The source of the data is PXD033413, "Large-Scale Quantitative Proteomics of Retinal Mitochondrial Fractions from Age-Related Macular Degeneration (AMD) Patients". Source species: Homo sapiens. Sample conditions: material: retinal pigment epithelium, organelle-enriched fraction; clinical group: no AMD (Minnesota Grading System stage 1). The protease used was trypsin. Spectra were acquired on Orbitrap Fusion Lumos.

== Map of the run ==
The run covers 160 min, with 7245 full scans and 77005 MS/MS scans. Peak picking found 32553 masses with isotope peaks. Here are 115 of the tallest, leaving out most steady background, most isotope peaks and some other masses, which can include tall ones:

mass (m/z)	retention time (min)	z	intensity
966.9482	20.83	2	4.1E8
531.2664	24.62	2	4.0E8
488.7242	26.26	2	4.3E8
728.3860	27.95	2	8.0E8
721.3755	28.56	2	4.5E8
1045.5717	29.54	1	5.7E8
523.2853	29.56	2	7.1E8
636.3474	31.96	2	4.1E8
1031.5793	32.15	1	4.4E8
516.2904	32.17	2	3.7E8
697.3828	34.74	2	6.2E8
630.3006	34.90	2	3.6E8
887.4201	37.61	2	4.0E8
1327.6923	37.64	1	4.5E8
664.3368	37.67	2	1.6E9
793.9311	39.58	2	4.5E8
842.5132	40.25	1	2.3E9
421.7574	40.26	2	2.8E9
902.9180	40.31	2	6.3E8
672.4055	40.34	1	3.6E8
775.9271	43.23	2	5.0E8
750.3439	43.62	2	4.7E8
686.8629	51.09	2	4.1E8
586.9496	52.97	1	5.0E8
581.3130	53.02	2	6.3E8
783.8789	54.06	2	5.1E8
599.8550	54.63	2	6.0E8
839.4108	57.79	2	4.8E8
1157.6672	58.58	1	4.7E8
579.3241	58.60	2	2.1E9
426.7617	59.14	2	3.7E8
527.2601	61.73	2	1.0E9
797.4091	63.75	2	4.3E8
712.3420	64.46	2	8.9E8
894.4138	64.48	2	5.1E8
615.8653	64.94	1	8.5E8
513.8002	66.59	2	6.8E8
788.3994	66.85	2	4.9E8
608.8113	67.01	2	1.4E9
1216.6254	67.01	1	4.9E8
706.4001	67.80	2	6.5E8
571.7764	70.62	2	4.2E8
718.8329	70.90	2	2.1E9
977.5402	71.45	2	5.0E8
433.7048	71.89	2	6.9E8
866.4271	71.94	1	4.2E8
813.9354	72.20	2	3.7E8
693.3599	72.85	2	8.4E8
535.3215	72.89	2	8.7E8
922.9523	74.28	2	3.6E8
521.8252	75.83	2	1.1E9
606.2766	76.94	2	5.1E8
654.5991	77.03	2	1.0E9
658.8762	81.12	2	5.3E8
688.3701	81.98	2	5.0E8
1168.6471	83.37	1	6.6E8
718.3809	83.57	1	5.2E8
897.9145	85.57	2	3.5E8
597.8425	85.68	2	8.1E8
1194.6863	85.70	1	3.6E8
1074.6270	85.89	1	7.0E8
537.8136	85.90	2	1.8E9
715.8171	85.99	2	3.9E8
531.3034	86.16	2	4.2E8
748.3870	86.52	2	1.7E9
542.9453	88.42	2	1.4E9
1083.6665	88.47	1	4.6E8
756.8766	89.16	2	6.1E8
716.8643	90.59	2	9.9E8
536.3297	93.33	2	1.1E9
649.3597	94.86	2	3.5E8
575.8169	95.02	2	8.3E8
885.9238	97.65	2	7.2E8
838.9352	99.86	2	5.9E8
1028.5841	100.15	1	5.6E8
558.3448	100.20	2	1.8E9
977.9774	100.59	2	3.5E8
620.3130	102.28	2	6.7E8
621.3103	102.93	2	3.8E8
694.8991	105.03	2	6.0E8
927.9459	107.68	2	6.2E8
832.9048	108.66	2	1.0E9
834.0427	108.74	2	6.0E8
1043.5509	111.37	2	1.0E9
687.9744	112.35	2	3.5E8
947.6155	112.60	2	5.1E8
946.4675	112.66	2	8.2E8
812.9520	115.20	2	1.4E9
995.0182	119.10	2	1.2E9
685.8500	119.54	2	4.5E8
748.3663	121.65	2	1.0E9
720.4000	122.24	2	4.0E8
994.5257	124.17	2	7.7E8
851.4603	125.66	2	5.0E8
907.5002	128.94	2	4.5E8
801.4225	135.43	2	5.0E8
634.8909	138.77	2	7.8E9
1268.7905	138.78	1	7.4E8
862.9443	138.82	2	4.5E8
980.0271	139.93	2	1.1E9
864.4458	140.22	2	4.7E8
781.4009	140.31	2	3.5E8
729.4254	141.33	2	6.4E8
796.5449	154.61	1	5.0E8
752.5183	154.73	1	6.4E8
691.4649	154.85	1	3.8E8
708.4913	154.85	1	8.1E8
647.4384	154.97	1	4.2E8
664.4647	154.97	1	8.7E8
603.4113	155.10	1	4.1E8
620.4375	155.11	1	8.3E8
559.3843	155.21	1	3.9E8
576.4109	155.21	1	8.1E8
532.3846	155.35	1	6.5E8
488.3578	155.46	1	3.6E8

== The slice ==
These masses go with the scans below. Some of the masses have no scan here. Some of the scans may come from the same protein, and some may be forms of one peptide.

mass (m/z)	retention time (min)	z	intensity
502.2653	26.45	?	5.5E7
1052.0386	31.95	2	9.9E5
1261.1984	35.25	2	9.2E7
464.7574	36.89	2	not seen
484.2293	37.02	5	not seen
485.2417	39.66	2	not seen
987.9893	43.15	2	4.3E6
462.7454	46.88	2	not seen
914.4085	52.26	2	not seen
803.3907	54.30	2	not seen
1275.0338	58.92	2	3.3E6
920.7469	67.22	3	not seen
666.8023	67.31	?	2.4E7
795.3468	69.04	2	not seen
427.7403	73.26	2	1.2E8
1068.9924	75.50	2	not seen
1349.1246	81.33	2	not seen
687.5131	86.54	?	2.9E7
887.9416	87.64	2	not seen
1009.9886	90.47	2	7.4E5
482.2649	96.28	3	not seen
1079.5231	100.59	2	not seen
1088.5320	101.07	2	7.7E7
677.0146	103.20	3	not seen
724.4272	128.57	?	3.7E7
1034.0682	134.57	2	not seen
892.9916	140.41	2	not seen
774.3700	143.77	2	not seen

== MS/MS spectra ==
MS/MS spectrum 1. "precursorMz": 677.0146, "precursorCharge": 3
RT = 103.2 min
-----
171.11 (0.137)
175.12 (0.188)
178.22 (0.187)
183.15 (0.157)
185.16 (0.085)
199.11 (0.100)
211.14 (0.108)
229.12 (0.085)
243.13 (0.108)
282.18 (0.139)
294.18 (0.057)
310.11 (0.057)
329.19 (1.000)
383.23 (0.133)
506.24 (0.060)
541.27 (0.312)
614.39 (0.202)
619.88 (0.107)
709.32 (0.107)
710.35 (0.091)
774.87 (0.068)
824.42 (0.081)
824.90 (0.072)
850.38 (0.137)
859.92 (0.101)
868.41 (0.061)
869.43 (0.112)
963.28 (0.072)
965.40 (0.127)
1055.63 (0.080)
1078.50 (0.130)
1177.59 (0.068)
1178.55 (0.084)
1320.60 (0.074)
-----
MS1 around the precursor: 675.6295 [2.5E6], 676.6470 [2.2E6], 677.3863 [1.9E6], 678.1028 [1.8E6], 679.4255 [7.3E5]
Sequence: unassigned

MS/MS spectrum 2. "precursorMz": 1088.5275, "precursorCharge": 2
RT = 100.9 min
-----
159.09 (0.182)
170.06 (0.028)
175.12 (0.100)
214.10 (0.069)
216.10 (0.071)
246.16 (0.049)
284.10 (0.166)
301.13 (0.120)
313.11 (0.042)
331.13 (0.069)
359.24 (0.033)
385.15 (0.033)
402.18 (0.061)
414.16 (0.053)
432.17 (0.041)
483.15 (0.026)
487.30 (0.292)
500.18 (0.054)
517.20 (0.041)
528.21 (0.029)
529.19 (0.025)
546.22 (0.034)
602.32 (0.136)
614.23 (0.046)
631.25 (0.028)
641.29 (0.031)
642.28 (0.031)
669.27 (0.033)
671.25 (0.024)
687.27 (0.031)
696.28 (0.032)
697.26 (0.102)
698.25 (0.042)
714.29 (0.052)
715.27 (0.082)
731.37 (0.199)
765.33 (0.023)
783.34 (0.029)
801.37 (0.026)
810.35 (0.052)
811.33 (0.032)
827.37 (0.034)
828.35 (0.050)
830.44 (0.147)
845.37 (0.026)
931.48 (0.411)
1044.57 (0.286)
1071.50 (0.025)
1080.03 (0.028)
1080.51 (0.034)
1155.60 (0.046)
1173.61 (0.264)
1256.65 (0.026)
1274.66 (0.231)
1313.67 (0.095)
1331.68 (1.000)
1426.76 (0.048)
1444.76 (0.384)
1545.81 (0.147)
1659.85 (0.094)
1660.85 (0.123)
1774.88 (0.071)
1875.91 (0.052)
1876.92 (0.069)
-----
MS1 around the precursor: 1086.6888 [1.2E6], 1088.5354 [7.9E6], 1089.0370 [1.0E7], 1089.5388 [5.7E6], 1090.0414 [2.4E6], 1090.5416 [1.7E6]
Sequence: WNTDNTLGTEITVEDQLAR
Posterior probability: 0.99
Labelled peaks: 1331.68 = y12 | 931.48 = y8 | 1444.76 = y13 | 487.30 = y4 | 1044.57 = y9 | 1173.61 = y10 | 1274.66 = y11 | 731.37 = y6 | 159.09 = immonium W | 284.10 = b2-NH3 | 830.44 = y7 | 1545.81 = y14 | 602.32 = y5 | 1660.85 = y15 13C | 301.13 = b2 | 175.12 = y1 | 1313.67 = y12-H2O | 1659.85 = y15 | 715.27 = b6-NH3 | 216.10 = internal NT | 1774.88 = y16 | 331.13 = internal NTD | 402.18 = b3 | 500.18 = b4-NH3 | 828.35 = b7-NH3 | 246.16 = y2 | 1426.76 = y13-H2O | 1155.60 = y10-H2O | 614.23 = b5-NH3 | 313.11 = internal NTD-H2O | 517.20 = b4 | 432.17 = internal TDNT | 827.37 = b7-H2O | 359.24 = y3 | 385.15 = b3-NH3 | 631.25 = b5 | 845.37 = b7 | 1256.65 = y11-H2O

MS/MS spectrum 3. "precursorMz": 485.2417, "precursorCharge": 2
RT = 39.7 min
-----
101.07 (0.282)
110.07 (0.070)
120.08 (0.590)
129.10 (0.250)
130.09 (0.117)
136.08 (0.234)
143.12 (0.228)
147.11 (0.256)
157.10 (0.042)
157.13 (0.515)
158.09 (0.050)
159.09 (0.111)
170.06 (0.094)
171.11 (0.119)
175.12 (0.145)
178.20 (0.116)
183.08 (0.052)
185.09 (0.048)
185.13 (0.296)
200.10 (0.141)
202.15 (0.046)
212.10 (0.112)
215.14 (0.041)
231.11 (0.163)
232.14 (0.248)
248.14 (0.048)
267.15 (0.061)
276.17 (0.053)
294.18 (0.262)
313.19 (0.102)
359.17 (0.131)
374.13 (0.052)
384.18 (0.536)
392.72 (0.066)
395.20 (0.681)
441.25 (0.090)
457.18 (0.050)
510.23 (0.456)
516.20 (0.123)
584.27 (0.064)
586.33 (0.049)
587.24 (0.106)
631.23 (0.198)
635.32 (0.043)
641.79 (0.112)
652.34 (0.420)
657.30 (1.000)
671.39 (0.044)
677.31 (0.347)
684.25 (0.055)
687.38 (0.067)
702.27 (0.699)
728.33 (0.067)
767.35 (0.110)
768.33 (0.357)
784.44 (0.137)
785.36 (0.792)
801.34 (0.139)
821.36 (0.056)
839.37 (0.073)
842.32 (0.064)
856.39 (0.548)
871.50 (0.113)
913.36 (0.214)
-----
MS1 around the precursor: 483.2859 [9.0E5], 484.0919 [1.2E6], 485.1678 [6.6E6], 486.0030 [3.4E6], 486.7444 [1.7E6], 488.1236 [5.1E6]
Sequence: LAQFDYGR
Posterior probability: 0.99
Labelled peaks: 657.30 = y5 | 785.36 = y6 | 395.20 = y3 | 120.08 = immonium F | 856.39 = y7 | 384.18 = y6-H2O++ | 157.13 = a2 | 510.23 = y4 | 768.33 = y6-NH3 | 185.13 = b2 | 101.07 = immonium Q | 232.14 = y2 | 136.08 = immonium Y | 175.12 = y1 | 200.10 = internal AQ | 767.35 = y6-H2O | 313.19 = b3 | 839.37 = y7-NH3 | 158.09 = y1-NH3

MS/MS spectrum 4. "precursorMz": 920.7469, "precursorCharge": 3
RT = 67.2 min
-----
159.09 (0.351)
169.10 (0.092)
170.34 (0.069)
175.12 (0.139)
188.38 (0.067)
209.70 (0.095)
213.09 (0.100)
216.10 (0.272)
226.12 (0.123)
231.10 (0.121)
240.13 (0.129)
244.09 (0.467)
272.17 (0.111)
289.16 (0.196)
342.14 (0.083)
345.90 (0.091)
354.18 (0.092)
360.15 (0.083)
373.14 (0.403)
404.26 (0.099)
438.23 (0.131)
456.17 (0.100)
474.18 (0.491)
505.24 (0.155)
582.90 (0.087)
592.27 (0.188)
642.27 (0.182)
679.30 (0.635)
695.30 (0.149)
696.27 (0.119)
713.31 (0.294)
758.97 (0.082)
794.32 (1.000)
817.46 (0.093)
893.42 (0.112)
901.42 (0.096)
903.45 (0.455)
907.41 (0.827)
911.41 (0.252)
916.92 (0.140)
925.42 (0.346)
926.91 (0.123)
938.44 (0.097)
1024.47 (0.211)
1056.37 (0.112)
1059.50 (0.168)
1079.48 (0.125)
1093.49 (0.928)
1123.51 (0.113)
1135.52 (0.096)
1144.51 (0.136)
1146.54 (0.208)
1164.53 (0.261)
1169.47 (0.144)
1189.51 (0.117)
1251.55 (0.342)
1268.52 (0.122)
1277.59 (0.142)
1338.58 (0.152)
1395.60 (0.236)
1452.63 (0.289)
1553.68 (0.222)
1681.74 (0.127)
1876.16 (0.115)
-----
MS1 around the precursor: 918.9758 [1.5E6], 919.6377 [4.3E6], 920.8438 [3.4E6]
Sequence: NEETPAAPTPAGATGGSSAWLDSSSENR
Posterior probability: 0.99
Labelled peaks: 794.32 = y7 | 1093.49 = y9 | 907.41 = y8 | 679.30 = y6 | 474.18 = b4 | 244.09 = b2 | 373.14 = b3 | 159.09 = immonium W | 925.42 = y19++ | 1251.55 = y11 | 713.31 = b7 | 1452.63 = y14 | 216.10 = a2 | 1164.53 = y10 | 911.41 = b9 | 1395.60 = y13 | 1553.68 = y15 | 1024.47 = y21++ | 289.16 = y2 | 592.27 = y5 | 642.27 = b6 | 505.24 = y4 | 1338.58 = y12 | 695.30 = b7-H2O | 175.12 = y1 | 438.23 = internal PAAPT | 240.13 = internal PAA | 1681.74 = y17 | 226.12 = internal PAG | 231.10 = internal ET | 696.27 = b7-NH3 | 213.09 = internal ET-H2O | 456.17 = b4-H2O | 1135.52 = y24-NH3++ | 169.10 = internal PA

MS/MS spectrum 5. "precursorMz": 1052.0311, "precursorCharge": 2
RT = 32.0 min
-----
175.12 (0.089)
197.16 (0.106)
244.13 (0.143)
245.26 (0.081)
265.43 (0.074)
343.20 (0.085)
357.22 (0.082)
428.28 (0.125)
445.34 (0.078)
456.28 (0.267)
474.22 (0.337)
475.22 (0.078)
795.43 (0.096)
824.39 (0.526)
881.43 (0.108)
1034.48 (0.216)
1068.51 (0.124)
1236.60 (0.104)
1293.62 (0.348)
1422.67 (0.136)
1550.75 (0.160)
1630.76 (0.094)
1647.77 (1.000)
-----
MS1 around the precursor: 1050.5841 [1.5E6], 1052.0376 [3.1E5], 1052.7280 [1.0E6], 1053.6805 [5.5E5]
Sequence: KDVLPGAEGPASGEGHAGNLAR
Posterior probability: 0.99
Labelled peaks: 1647.77 = y18 | 824.39 = y18++ | 1293.62 = y14 | 456.28 = b4 | 1550.75 = y17 | 244.13 = b2 | 1422.67 = y15 | 428.28 = a4 | 1068.51 = y11 | 1236.60 = y13 | 795.43 = y8 | 1630.76 = b18 | 175.12 = y1 | 343.20 = b3

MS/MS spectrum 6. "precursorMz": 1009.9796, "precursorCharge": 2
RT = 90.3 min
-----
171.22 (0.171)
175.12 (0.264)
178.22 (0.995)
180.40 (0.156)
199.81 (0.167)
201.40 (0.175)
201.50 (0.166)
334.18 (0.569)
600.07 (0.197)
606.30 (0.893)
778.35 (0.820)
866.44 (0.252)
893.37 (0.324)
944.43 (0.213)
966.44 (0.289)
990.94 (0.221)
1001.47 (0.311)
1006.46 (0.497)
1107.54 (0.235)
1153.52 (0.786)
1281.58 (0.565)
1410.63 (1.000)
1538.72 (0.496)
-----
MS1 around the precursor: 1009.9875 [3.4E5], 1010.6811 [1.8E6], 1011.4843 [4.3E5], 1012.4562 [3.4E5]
Sequence: AVYFKEQFLDGDGWTSR
Posterior probability: 0.99
Labelled peaks: 1410.63 = y12 | 606.30 = y5 | 778.35 = y7 | 1153.52 = y10 | 334.18 = b3 | 1281.58 = y11 | 1006.46 = y9 | 1538.72 = y13 | 893.37 = y8 | 1001.47 = prec-NH3++ | 175.12 = y1 | 866.44 = b7

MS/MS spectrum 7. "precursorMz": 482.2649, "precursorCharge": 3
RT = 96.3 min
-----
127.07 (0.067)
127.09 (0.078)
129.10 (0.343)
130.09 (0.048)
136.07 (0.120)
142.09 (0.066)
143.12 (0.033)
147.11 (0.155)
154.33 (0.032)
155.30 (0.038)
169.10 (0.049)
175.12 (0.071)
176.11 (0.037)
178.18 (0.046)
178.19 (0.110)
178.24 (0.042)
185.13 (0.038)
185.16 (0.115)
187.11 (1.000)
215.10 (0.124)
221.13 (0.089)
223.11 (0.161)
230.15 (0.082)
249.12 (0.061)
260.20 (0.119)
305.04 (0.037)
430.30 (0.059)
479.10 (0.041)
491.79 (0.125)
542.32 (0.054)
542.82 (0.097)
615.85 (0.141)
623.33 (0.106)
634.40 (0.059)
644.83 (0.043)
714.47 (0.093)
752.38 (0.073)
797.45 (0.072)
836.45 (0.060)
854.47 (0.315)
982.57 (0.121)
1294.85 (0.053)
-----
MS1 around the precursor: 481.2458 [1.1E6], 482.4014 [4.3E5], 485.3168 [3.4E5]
Sequence: DVFTKGYGFGLIK
Posterior probability: 0.99
Labelled peaks: 187.11 = a2 | 129.10 = y1-H2O | 854.47 = y8 | 147.11 = y1 | 615.85 = y11++ | 491.79 = y9++ | 215.10 = b2 | 982.57 = y9 | 136.07 = immonium Y | 260.20 = y2 | 221.13 = internal FT-CO | 230.15 = internal TK | 797.45 = y7 | 249.12 = internal FT | 634.40 = y6 | 430.30 = y4 | 542.32 = y10++ | 130.09 = y1-NH3

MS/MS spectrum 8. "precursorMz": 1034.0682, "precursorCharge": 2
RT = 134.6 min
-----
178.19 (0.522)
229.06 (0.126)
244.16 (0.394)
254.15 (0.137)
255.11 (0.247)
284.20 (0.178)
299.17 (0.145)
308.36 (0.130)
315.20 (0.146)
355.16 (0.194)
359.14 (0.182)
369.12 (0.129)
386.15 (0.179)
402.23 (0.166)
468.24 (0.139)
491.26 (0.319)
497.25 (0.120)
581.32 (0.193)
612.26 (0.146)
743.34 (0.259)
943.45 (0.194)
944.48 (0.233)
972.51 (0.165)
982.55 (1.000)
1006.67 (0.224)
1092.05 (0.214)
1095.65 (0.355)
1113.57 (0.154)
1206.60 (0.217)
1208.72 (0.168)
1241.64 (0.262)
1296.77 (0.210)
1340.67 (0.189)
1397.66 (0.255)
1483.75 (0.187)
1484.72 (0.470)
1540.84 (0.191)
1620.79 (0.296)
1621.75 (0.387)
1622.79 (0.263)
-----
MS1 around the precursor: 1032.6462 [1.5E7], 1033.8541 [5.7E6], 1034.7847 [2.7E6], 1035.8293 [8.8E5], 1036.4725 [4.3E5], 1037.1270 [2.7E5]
Sequence: LGLQDGSTSLLPEQLLSAPK
Posterior probability: 0.90
Labelled peaks: 982.55 = y9 | 244.16 = y2 | 1095.65 = y10 | 355.16 = internal PEQ | 581.32 = internal PEQLL | 1540.84 = y15 | 284.20 = b3 | 1208.72 = y11 | 402.23 = y4 | 972.51 = b10 | 315.20 = y3 | 299.17 = internal GLQ | 468.24 = internal LPEQ

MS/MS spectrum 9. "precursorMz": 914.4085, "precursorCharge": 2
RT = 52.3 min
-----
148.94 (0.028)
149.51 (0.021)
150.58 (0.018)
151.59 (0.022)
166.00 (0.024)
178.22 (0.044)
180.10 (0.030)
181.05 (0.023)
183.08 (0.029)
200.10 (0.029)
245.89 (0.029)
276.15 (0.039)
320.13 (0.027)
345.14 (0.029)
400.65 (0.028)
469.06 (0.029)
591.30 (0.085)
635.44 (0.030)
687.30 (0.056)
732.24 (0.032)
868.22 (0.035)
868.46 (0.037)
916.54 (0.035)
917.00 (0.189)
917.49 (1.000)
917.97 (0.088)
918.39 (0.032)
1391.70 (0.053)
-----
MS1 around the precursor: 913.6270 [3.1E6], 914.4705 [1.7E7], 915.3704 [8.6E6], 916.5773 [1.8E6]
Sequence: none found

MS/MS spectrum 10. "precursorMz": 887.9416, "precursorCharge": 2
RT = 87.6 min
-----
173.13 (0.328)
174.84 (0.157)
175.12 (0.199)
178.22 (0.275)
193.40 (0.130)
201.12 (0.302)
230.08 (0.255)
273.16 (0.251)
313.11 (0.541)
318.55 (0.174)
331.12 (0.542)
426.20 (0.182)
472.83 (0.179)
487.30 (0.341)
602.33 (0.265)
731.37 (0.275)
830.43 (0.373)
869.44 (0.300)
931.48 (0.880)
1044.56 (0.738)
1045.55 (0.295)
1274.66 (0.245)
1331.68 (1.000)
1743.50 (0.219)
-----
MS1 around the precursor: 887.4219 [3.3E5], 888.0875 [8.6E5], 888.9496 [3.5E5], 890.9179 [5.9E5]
Against scan 2, the neutral mass is about 401.17 Da lighter. Recurring here: that scan's y4, y5, y6, y7, y8, y9, y11 and y12. Moved by the same mass: scan 2's b5 to 230.08 (b2 here).
Sequence: DNTLGTEITVEDQLAR
Posterior probability: 0.99
Labelled peaks: 1331.68 = y12 | 931.48 = y8 | 1044.56 = y9 | 331.12 = b3 | 313.11 = b3-H2O | 830.43 = y7 | 487.30 = y4 | 173.13 = internal TV-CO | 201.12 = internal TV | 731.37 = y6 | 602.33 = y5 | 230.08 = b2 | 1274.66 = y11 | 175.12 = y1 | 426.20 = b4-H2O

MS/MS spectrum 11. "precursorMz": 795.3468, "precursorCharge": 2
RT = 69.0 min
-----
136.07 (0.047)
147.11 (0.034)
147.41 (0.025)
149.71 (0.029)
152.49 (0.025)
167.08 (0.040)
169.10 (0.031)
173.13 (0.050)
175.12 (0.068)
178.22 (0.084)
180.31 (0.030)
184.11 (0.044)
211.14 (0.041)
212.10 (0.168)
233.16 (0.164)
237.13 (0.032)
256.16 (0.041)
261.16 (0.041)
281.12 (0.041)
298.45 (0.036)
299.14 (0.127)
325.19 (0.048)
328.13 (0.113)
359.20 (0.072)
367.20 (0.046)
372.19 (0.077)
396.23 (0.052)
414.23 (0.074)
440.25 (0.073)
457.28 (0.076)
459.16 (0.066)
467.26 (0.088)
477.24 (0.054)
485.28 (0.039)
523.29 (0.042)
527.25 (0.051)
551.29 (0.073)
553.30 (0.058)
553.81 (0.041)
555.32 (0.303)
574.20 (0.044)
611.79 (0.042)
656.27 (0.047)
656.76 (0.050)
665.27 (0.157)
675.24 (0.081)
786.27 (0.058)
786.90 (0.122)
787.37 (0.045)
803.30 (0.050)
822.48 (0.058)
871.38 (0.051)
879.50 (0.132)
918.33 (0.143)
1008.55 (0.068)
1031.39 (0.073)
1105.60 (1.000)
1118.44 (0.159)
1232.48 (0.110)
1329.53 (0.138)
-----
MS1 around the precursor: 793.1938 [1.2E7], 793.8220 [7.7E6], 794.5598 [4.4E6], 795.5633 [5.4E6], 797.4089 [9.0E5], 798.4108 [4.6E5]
Sequence: LFPNSLDQTDMHGD
Posterior probability: 0.99
Labelled peaks: 233.16 = a2 | 1118.44 = y10 | 665.27 = y12++ | 918.33 = y8 | 1329.53 = y12 | 299.14 = internal PNS | 328.13 = y3 | 1232.48 = y11 | 675.24 = y6 | 1031.39 = y9 | 459.16 = y4 | 786.27 = y7-NH3 | 527.25 = internal PNSLD | 656.76 = y12-NH3++ | 803.30 = y7 | 656.27 = y12-H2O++ | 574.20 = y5 | 261.16 = b2 | 281.12 = internal PNS-H2O

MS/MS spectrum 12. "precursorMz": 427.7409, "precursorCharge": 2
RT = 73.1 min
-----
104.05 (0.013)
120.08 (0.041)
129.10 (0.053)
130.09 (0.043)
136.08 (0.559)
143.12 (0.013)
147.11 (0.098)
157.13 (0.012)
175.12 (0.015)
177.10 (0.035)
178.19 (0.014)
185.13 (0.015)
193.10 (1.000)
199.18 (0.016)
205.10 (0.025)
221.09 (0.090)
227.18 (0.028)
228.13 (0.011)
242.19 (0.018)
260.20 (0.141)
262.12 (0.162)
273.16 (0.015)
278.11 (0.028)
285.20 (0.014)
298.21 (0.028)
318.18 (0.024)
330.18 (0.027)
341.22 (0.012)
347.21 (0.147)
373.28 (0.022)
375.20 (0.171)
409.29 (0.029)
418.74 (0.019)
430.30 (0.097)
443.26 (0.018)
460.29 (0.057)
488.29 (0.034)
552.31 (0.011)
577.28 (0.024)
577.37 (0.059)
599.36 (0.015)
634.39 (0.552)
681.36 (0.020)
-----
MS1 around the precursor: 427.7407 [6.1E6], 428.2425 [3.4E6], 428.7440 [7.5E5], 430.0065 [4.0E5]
Against scan 7, the neutral mass is about 590.31 Da lighter. Recurring here: that scan's y1, y2, y4 and y6.
Sequence: GYGFGLIK
Posterior probability: 0.99
Labelled peaks: 193.10 = a2 | 136.08 = immonium Y | 634.39 = y6 | 375.20 = internal GFGL | 262.12 = internal GFG | 260.20 = y2 | 147.11 = y1 | 430.30 = y4 | 221.09 = b2 | 577.37 = y5 | 129.10 = y1-H2O | 130.09 = y1-NH3 | 120.08 = immonium F | 177.10 = internal GF-CO | 227.18 = internal LI | 278.11 = b3 | 205.10 = internal GF | 577.28 = b6-H2O | 318.18 = internal FGL | 373.28 = y3 | 418.74 = prec-H2O++ | 242.19 = y2-H2O | 199.18 = internal LI-CO

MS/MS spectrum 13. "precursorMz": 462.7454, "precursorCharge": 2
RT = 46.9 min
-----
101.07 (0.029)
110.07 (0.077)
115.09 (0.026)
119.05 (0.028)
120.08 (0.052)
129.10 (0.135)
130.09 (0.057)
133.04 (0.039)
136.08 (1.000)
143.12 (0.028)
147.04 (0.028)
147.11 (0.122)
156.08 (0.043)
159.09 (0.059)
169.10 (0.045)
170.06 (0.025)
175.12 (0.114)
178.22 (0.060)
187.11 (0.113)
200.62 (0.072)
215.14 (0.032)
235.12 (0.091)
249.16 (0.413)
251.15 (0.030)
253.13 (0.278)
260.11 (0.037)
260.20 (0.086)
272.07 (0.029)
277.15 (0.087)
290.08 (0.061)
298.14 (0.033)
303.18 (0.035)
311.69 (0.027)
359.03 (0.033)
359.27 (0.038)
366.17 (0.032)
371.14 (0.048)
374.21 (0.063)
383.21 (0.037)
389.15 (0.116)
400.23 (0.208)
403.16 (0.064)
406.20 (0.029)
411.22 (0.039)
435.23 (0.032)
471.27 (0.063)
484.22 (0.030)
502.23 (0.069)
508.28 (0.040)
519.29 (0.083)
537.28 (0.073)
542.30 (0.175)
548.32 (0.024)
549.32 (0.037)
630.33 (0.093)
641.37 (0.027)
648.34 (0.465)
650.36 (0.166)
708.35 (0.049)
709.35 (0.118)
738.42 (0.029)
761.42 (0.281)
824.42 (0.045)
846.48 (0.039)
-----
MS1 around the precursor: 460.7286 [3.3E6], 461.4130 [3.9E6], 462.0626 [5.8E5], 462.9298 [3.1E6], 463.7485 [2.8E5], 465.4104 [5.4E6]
Sequence: YLEC[+57.0215]VIK
Posterior probability: 0.99
Labelled peaks: 136.08 = immonium Y | 648.34 = y5 | 249.16 = a2 | 761.42 = y6 | 129.10 = y1-H2O | 147.11 = y1 | 389.15 = internal EC[+57.0215]V | 630.33 = y5-H2O | 277.15 = b2 | 260.20 = y2 | 519.29 = y4 | 502.23 = internal LEC[+57.0215]V | 403.16 = internal LEC[+57.0215] | 290.08 = internal EC[+57.0215] | 130.09 = y1-NH3 | 371.14 = internal EC[+57.0215]V-H2O | 133.04 = immonium C(cam) | 359.27 = y3 | 260.11 = internal C[+57.0215]V | 272.07 = internal EC[+57.0215]-H2O
Another precursor seems to contribute: SALGHALPVAAPGAR, 3+, precursor 463.26. Ions: 175.12 = y1 | 303.18 = y3 | 400.23 = y4 | 471.27 = y5 | 537.28 = b6 | 542.30 = y6 | 641.37 = y7 | 650.36 = b7 | 738.42 = y8 | 846.48 = b9

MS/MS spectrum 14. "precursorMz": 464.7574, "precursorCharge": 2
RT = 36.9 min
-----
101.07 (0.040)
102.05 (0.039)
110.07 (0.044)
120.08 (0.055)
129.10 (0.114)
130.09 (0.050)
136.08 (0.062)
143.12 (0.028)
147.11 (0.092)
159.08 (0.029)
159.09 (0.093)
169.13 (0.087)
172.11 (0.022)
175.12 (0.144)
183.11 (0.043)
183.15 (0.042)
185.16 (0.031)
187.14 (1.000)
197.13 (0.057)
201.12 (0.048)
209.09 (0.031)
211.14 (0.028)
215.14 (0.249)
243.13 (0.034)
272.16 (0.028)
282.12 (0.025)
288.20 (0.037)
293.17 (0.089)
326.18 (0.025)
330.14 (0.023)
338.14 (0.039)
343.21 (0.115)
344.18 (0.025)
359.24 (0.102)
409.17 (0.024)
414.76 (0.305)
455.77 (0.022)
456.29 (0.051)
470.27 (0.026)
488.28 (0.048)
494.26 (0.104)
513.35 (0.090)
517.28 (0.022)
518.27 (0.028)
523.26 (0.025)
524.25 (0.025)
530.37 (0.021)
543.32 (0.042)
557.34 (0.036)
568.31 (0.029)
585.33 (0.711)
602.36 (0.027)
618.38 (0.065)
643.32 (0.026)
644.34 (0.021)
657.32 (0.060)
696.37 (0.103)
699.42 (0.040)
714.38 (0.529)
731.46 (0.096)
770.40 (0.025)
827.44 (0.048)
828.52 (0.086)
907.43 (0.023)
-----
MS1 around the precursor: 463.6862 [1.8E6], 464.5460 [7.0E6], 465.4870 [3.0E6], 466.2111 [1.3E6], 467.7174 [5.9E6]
Sequence: TIEPEALR
Posterior probability: 0.99
Labelled peaks: 187.14 = a2 | 585.33 = y5 | 714.38 = y6 | 215.14 = b2 | 175.12 = y1 | 696.37 = y6-H2O | 359.24 = y3 | 293.17 = y5++ | 197.13 = b2-H2O | 488.28 = y4 | 102.05 = immonium E | 288.20 = y2 | 243.13 = internal IE | 568.31 = y5-NH3 | 470.27 = y4-H2O | 344.18 = b3

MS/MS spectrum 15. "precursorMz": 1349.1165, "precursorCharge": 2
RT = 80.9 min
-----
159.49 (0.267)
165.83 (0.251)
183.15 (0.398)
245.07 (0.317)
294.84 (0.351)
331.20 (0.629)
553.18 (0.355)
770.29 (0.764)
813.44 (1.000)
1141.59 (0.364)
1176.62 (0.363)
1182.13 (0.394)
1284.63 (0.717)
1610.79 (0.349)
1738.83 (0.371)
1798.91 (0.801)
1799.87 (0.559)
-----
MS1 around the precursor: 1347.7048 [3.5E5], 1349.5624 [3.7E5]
Sequence: [-17.0265]-QGAESDQAEPIIC[+57.0215]SSGAEAPANSLPSK
Posterior probability: 0.60
Labelled peaks: 813.44 = y8 | 1798.91 = y18 | 770.29 = b8 | 331.20 = y3 | 1141.59 = y12

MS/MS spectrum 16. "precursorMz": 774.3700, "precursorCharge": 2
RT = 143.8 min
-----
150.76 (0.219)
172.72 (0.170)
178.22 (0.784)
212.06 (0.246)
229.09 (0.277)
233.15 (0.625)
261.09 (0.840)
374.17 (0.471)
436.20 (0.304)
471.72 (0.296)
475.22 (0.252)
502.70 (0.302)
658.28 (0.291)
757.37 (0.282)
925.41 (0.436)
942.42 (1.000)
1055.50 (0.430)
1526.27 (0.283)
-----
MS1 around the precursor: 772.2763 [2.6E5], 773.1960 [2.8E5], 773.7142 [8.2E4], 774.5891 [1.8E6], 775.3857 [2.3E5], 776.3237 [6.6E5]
Sequence: NNSNDIVNAIMELT
Posterior probability: 0.90
Labelled peaks: 942.42 = b9 | 261.09 = internal ME | 233.15 = y2 | 374.17 = internal IME | 925.41 = b9-NH3 | 1055.50 = b10 | 658.28 = b6 | 229.09 = b2 | 475.22 = y4-H2O

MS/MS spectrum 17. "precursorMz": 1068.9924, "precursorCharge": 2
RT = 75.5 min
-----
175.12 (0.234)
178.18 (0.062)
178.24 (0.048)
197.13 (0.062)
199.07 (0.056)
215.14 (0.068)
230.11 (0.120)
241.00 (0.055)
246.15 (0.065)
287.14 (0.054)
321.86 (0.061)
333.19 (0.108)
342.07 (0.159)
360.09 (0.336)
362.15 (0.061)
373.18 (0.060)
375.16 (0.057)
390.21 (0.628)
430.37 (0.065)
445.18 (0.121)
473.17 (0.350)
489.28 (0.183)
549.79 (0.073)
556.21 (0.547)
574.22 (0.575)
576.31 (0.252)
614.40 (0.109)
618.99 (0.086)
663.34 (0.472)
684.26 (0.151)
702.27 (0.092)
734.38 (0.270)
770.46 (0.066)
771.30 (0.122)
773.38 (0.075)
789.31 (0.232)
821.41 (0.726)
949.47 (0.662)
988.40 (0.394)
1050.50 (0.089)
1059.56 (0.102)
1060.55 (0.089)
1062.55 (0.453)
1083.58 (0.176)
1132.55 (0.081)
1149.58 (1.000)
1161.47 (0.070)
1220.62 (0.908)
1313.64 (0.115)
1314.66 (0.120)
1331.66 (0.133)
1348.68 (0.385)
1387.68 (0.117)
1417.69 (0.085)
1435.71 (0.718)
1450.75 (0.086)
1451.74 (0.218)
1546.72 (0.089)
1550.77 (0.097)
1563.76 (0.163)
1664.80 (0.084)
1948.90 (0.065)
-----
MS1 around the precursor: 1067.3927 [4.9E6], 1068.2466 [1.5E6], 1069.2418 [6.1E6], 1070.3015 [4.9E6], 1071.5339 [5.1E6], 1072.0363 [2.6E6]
Sequence: C[+39.9949]SELTQSQASLQSASSVGSAR
Posterior probability: 0.70
Labelled peaks: 1149.58 = y12 | 1220.62 = y13 | 821.41 = y9 | 1435.71 = y15 | 949.47 = y10 | 390.21 = y4 | 574.22 = b5 | 556.21 = b5-H2O | 663.34 = y7 | 1062.55 = y11 | 988.40 = b9 | 1348.68 = y14 | 473.17 = b4 | 360.09 = b3 | 734.38 = y8 | 576.31 = y6 | 175.12 = y1 | 789.31 = b7 | 489.28 = y5 | 1563.76 = y16 | 342.07 = b3-H2O | 684.26 = b6-H2O | 1331.66 = y14-NH3 | 771.30 = b7-H2O | 445.18 = a4 | 230.11 = internal TQ | 333.19 = y3 | 702.27 = b6 | 1417.69 = y15-H2O | 1664.80 = y17 | 1132.55 = y12-NH3 | 773.38 = y16-H2O++ | 215.14 = internal LT | 246.15 = y2 | 197.13 = internal LT-H2O | 373.18 = y4-NH3

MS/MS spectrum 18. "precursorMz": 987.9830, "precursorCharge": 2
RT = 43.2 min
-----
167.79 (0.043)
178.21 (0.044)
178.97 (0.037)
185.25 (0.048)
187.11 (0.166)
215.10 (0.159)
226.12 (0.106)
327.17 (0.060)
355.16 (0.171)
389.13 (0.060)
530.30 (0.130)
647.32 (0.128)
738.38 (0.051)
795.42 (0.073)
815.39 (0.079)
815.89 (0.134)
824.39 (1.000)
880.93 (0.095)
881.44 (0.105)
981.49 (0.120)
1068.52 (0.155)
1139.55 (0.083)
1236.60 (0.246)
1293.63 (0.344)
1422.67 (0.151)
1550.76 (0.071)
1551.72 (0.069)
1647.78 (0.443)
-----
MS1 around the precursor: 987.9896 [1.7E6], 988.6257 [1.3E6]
Relative to scan 5, this peptide measures about 128.10 Da lighter. Recurring here: scan 5's y8, y11, y13, y14, y15, y18 and y18++. Moved by the same mass: that scan's b3 to 215.10 (b2 here).
Sequence: DVLPGAEGPASGEGHAGNLAR
Posterior probability: 0.99
Labelled peaks: 824.39 = y18++ | 1647.78 = y18 | 1293.63 = y14 | 1236.60 = y13 | 355.16 = internal PGAE | 187.11 = a2 | 215.10 = b2 | 1068.52 = y11 | 1422.67 = y15 | 530.30 = y5 | 647.32 = y14++ | 981.49 = y10 | 226.12 = internal PGA | 880.93 = y19++ | 1139.55 = y12 | 815.39 = y18-H2O++ | 795.42 = y8

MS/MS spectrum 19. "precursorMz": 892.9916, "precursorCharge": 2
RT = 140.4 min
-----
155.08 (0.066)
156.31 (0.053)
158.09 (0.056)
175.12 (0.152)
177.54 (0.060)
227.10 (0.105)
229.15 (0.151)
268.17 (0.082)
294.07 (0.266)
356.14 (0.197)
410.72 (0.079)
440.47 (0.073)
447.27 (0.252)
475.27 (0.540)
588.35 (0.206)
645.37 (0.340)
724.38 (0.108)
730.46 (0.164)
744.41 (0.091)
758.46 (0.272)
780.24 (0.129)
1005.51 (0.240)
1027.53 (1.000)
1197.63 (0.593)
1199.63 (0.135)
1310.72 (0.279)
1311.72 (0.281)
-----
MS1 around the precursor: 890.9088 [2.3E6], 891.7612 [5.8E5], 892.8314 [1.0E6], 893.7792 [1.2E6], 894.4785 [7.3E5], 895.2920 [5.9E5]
Sequence: [-17.0265]-QILHLGLPWGNVAVER
Posterior probability: 0.99
Labelled peaks: 1027.53 = y9 | 1197.63 = y11 | 475.27 = b4 | 645.37 = b6 | 1311.72 = b12 | 1310.72 = y12 | 758.46 = b7 | 447.27 = a4 | 588.35 = b5 | 730.46 = a7 | 175.12 = y1 | 724.38 = y13++ | 744.41 = y7 | 268.17 = internal GLP | 158.09 = y1-NH3

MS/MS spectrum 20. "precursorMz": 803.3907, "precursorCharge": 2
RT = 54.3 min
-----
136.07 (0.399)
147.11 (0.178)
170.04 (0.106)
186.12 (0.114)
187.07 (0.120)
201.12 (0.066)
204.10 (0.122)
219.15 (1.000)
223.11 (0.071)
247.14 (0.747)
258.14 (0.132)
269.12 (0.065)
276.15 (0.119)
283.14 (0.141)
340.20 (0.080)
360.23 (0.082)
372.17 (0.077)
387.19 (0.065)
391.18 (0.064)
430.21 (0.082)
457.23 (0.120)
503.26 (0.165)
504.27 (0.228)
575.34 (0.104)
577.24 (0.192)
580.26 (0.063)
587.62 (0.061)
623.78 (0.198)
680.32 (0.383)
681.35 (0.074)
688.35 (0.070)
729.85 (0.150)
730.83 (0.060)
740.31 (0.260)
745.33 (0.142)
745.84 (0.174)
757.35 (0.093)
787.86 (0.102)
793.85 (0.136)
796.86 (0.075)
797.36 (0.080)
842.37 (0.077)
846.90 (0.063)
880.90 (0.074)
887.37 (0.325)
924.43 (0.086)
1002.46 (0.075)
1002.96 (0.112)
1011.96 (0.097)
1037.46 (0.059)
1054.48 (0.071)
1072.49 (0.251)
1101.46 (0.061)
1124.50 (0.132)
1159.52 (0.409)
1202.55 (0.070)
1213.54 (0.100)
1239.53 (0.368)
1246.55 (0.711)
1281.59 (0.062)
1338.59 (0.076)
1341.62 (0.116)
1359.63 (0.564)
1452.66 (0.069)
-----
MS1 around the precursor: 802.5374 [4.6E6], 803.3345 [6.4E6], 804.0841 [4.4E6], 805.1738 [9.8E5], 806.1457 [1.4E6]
Sequence: FVLSSGKFYGDEEK
Posterior probability: 0.99
Labelled peaks: 219.15 = a2 | 247.14 = b2 | 1246.55 = y11 | 1359.63 = y12 | 1159.52 = y10 | 136.07 = immonium Y | 680.32 = y12++ | 887.37 = y7 | 740.31 = y6 | 1072.49 = y9 | 623.78 = y11++ | 577.24 = y5 | 147.11 = y1 | 729.85 = y13++ | 258.14 = y2-H2O | 276.15 = y2 | 1341.62 = y12-H2O | 186.12 = internal GK | 360.23 = b3 | 1054.48 = y9-H2O | 201.12 = internal LS | 387.19 = y3-H2O | 580.26 = y10++

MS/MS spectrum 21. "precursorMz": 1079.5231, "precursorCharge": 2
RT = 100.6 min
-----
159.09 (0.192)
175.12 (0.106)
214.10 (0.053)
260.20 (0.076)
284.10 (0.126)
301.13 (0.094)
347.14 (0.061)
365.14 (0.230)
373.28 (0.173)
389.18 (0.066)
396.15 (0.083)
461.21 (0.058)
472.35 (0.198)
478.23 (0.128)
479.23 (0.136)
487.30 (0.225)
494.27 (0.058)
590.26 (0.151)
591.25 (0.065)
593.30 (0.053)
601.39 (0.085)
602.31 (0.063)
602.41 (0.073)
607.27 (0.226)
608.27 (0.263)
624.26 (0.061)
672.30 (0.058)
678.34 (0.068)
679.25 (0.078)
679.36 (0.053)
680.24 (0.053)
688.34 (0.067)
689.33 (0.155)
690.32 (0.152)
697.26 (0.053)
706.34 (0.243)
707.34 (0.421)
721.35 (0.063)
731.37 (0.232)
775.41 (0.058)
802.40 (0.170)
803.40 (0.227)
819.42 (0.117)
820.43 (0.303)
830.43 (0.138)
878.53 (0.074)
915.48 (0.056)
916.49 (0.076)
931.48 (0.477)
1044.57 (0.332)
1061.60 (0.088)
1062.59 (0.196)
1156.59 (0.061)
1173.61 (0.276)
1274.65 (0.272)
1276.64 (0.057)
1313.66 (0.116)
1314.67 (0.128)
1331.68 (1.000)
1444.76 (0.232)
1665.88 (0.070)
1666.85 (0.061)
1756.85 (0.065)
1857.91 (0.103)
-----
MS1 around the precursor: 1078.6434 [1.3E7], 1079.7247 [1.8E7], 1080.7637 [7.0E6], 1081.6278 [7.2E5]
Against scan 2, the neutral mass is about 18.01 Da lighter. The peaks in common include scan 2's y6, y7, y8, y9, y10, y11, y12 and y13. Shifted by that mass: scan 2's y16 to 1756.85.
Sequence: WNTD[-18.0106]NTLGTEITVEDQLAR
Posterior probability: 0.60
Other possibilities: WNTDNT[-18.0106]LGTEITVEDQLAR (prob. 0.25); WNT[-18.0106]DNTLGTEITVEDQLAR (prob. 0.05)
Labelled peaks (top candidate): 1331.68 = y12 | 931.48 = y8 | 1044.57 = y9 | 1173.61 = y10 | 1274.65 = y11 | 1444.76 = y13 | 731.37 = y6 | 487.30 = y4 | 159.09 = immonium W | 830.43 = y7 | 1314.67 = y12-H2O 13C | 284.10 = b2-NH3 | 1313.66 = y12-H2O | 175.12 = y1 | 1857.91 = y17 | 301.13 = b2 | 1756.85 = y16 | 697.26 = b6-NH3

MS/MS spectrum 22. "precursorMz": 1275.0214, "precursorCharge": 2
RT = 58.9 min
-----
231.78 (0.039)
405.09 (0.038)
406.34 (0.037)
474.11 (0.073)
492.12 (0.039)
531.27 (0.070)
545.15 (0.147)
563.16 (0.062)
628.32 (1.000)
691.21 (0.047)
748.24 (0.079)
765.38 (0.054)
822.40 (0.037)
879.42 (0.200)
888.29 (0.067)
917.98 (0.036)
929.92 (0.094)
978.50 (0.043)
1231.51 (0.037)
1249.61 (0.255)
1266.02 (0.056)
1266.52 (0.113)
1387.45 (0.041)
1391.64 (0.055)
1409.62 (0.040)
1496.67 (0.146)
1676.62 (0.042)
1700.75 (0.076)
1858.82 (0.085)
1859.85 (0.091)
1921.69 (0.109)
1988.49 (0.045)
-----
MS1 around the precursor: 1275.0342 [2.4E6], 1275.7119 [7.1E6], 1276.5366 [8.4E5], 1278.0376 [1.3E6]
Sequence: C[+39.9949]TC[+57.0215]SAQGTGFSC[+57.0215]PSSVGGHPPQMR
Posterior probability: 0.75
Labelled peaks: 628.32 = y5 | 1249.61 = y12 | 879.42 = y8 | 545.15 = b5-H2O | 1496.67 = y14 | 1266.52 = prec-NH3++ | 929.92 = y18++ | 1858.82 = y18 | 748.24 = b7 | 1700.75 = y16 | 474.11 = b4-H2O | 531.27 = y4 | 888.29 = b9-H2O | 563.16 = b5 | 1266.02 = prec-H2O++ | 1391.64 = y13-H2O | 765.38 = y6 | 691.21 = b6 | 978.50 = y9 | 1409.62 = y13 | 492.12 = b4 | 405.09 = b3 | 822.40 = y7

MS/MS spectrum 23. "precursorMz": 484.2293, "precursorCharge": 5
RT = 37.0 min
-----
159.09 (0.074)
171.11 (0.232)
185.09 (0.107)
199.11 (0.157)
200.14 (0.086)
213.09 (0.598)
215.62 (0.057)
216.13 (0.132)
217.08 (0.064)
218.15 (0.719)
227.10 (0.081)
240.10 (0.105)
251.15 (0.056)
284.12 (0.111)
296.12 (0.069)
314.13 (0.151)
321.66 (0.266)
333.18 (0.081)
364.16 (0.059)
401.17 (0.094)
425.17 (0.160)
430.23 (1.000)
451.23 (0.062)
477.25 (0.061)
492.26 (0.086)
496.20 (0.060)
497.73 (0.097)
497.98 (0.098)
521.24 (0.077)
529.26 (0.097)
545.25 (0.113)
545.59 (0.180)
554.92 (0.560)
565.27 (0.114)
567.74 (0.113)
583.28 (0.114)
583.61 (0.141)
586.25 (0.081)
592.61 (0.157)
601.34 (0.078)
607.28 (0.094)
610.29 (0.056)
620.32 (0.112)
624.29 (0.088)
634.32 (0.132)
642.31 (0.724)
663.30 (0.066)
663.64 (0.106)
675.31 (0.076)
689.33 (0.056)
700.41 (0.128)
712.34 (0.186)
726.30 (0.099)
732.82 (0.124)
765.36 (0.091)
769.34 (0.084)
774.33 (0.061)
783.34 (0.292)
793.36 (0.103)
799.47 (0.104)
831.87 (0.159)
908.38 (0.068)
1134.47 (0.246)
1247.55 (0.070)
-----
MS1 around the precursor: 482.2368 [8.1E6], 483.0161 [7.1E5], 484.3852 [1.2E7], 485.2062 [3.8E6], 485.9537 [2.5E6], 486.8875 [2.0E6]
Sequence: PTDSKPEDWDKPEHIPDPDAK
Posterior probability: 0.99
Labelled peaks: 430.23 = y4 | 642.31 = y6 | 218.15 = y2 | 213.09 = internal PD | 554.92 = b14+++ | 321.66 = y6++ | 171.11 = a2 | 425.17 = internal PDPD | 831.87 = b14++ | 199.11 = b2 | 592.61 = b15+++ | 314.13 = b3 | 216.13 = internal SK | 545.25 = y5 | 284.12 = internal PDA | 185.09 = internal PD-CO | 663.64 = b17+++ 13C | 529.26 = b5 | 401.17 = b4 | 624.29 = y6-H2O | 200.14 = y2-H2O | 492.26 = internal KPEH | 227.10 = internal PE | 333.18 = y3 | 586.25 = b10++ | 159.09 = immonium W | 296.12 = b3-H2O | 663.30 = b17+++ | 217.08 = internal TD | 477.25 = internal PEHI | 496.20 = internal PDPDA | 364.16 = internal PEH | 215.62 = y4++ | 251.15 = internal HI | 689.33 = internal PEHIPD

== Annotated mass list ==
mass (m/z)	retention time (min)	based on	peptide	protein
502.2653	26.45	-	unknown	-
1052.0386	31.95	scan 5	KDVLPGAEGPASGEGHAGNLAR	ABCA2
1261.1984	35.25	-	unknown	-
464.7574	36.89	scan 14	TIEPEALR	ABCA2
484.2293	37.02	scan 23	PTDSKPEDWDKPEHIPDPDAK	CALR
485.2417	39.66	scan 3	LAQFDYGR	ATAD3A (or a close relative)
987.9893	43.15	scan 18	DVLPGAEGPASGEGHAGNLAR	ABCA2
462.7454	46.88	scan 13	YLEC[+57.0215]VIK	CYP4V2
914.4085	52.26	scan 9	unknown	-
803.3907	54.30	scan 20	FVLSSGKFYGDEEK	CALR
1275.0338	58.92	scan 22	C[+39.9949]TC[+57.0215]SAQGTGFSC[+57.0215]PSSVGGHPPQMR (uncertain)	ABCA2, if the peptide is right
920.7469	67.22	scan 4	NEETPAAPTPAGATGGSSAWLDSSSENR	MAVS
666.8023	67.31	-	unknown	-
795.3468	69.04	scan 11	LFPNSLDQTDMHGD	CALR
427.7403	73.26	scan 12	GYGFGLIK	VDAC1
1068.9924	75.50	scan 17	C[+39.9949]SELTQSQASLQSASSVGSAR (uncertain)	ABCA2, if the peptide is right
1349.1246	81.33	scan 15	[-17.0265]-QGAESDQAEPIIC[+57.0215]SSGAEAPANSLPSK (uncertain)	MAVS, if the peptide is right
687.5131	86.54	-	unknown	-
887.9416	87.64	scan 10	DNTLGTEITVEDQLAR	VDAC1
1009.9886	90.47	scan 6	AVYFKEQFLDGDGWTSR	CALR
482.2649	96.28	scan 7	DVFTKGYGFGLIK	VDAC1
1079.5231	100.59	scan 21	WNTD[-18.0106]NTLGTEITVEDQLAR (site uncertain)	VDAC1
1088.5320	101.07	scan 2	WNTDNTLGTEITVEDQLAR	VDAC1
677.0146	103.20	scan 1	unknown	-
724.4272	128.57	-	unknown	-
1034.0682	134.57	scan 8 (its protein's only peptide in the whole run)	LGLQDGSTSLLPEQLLSAPK	GORAB (rests on one peptide)
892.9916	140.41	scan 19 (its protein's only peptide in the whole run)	[-17.0265]-QILHLGLPWGNVAVER	BLTP2 (rests on one peptide)
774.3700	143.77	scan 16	NNSNDIVNAIMELT	NACA (or a close relative)

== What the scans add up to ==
- Scans 2, 7, 10, 12 and 21: 4 peptides of Non-selective voltage-gated ion channel VDAC1 (VDAC1, P21796). These scans cover residues 16-28 and 75-93 of its 283 residues.
- Scans 5, 14 and 18: 3 peptides of ATP-binding cassette sub-family A member 2 (ABCA2, Q9BZC7). These scans cover residues 422-429 and 1340-1361 of its 2435 residues. Scans 17 and 22 may belong here too.
- Scans 6, 11, 20 and 23: 4 peptides of Calreticulin (CALR, P27797). These scans cover residues 20-36, 49-62, 112-125 and 228-248 of its 417 residues.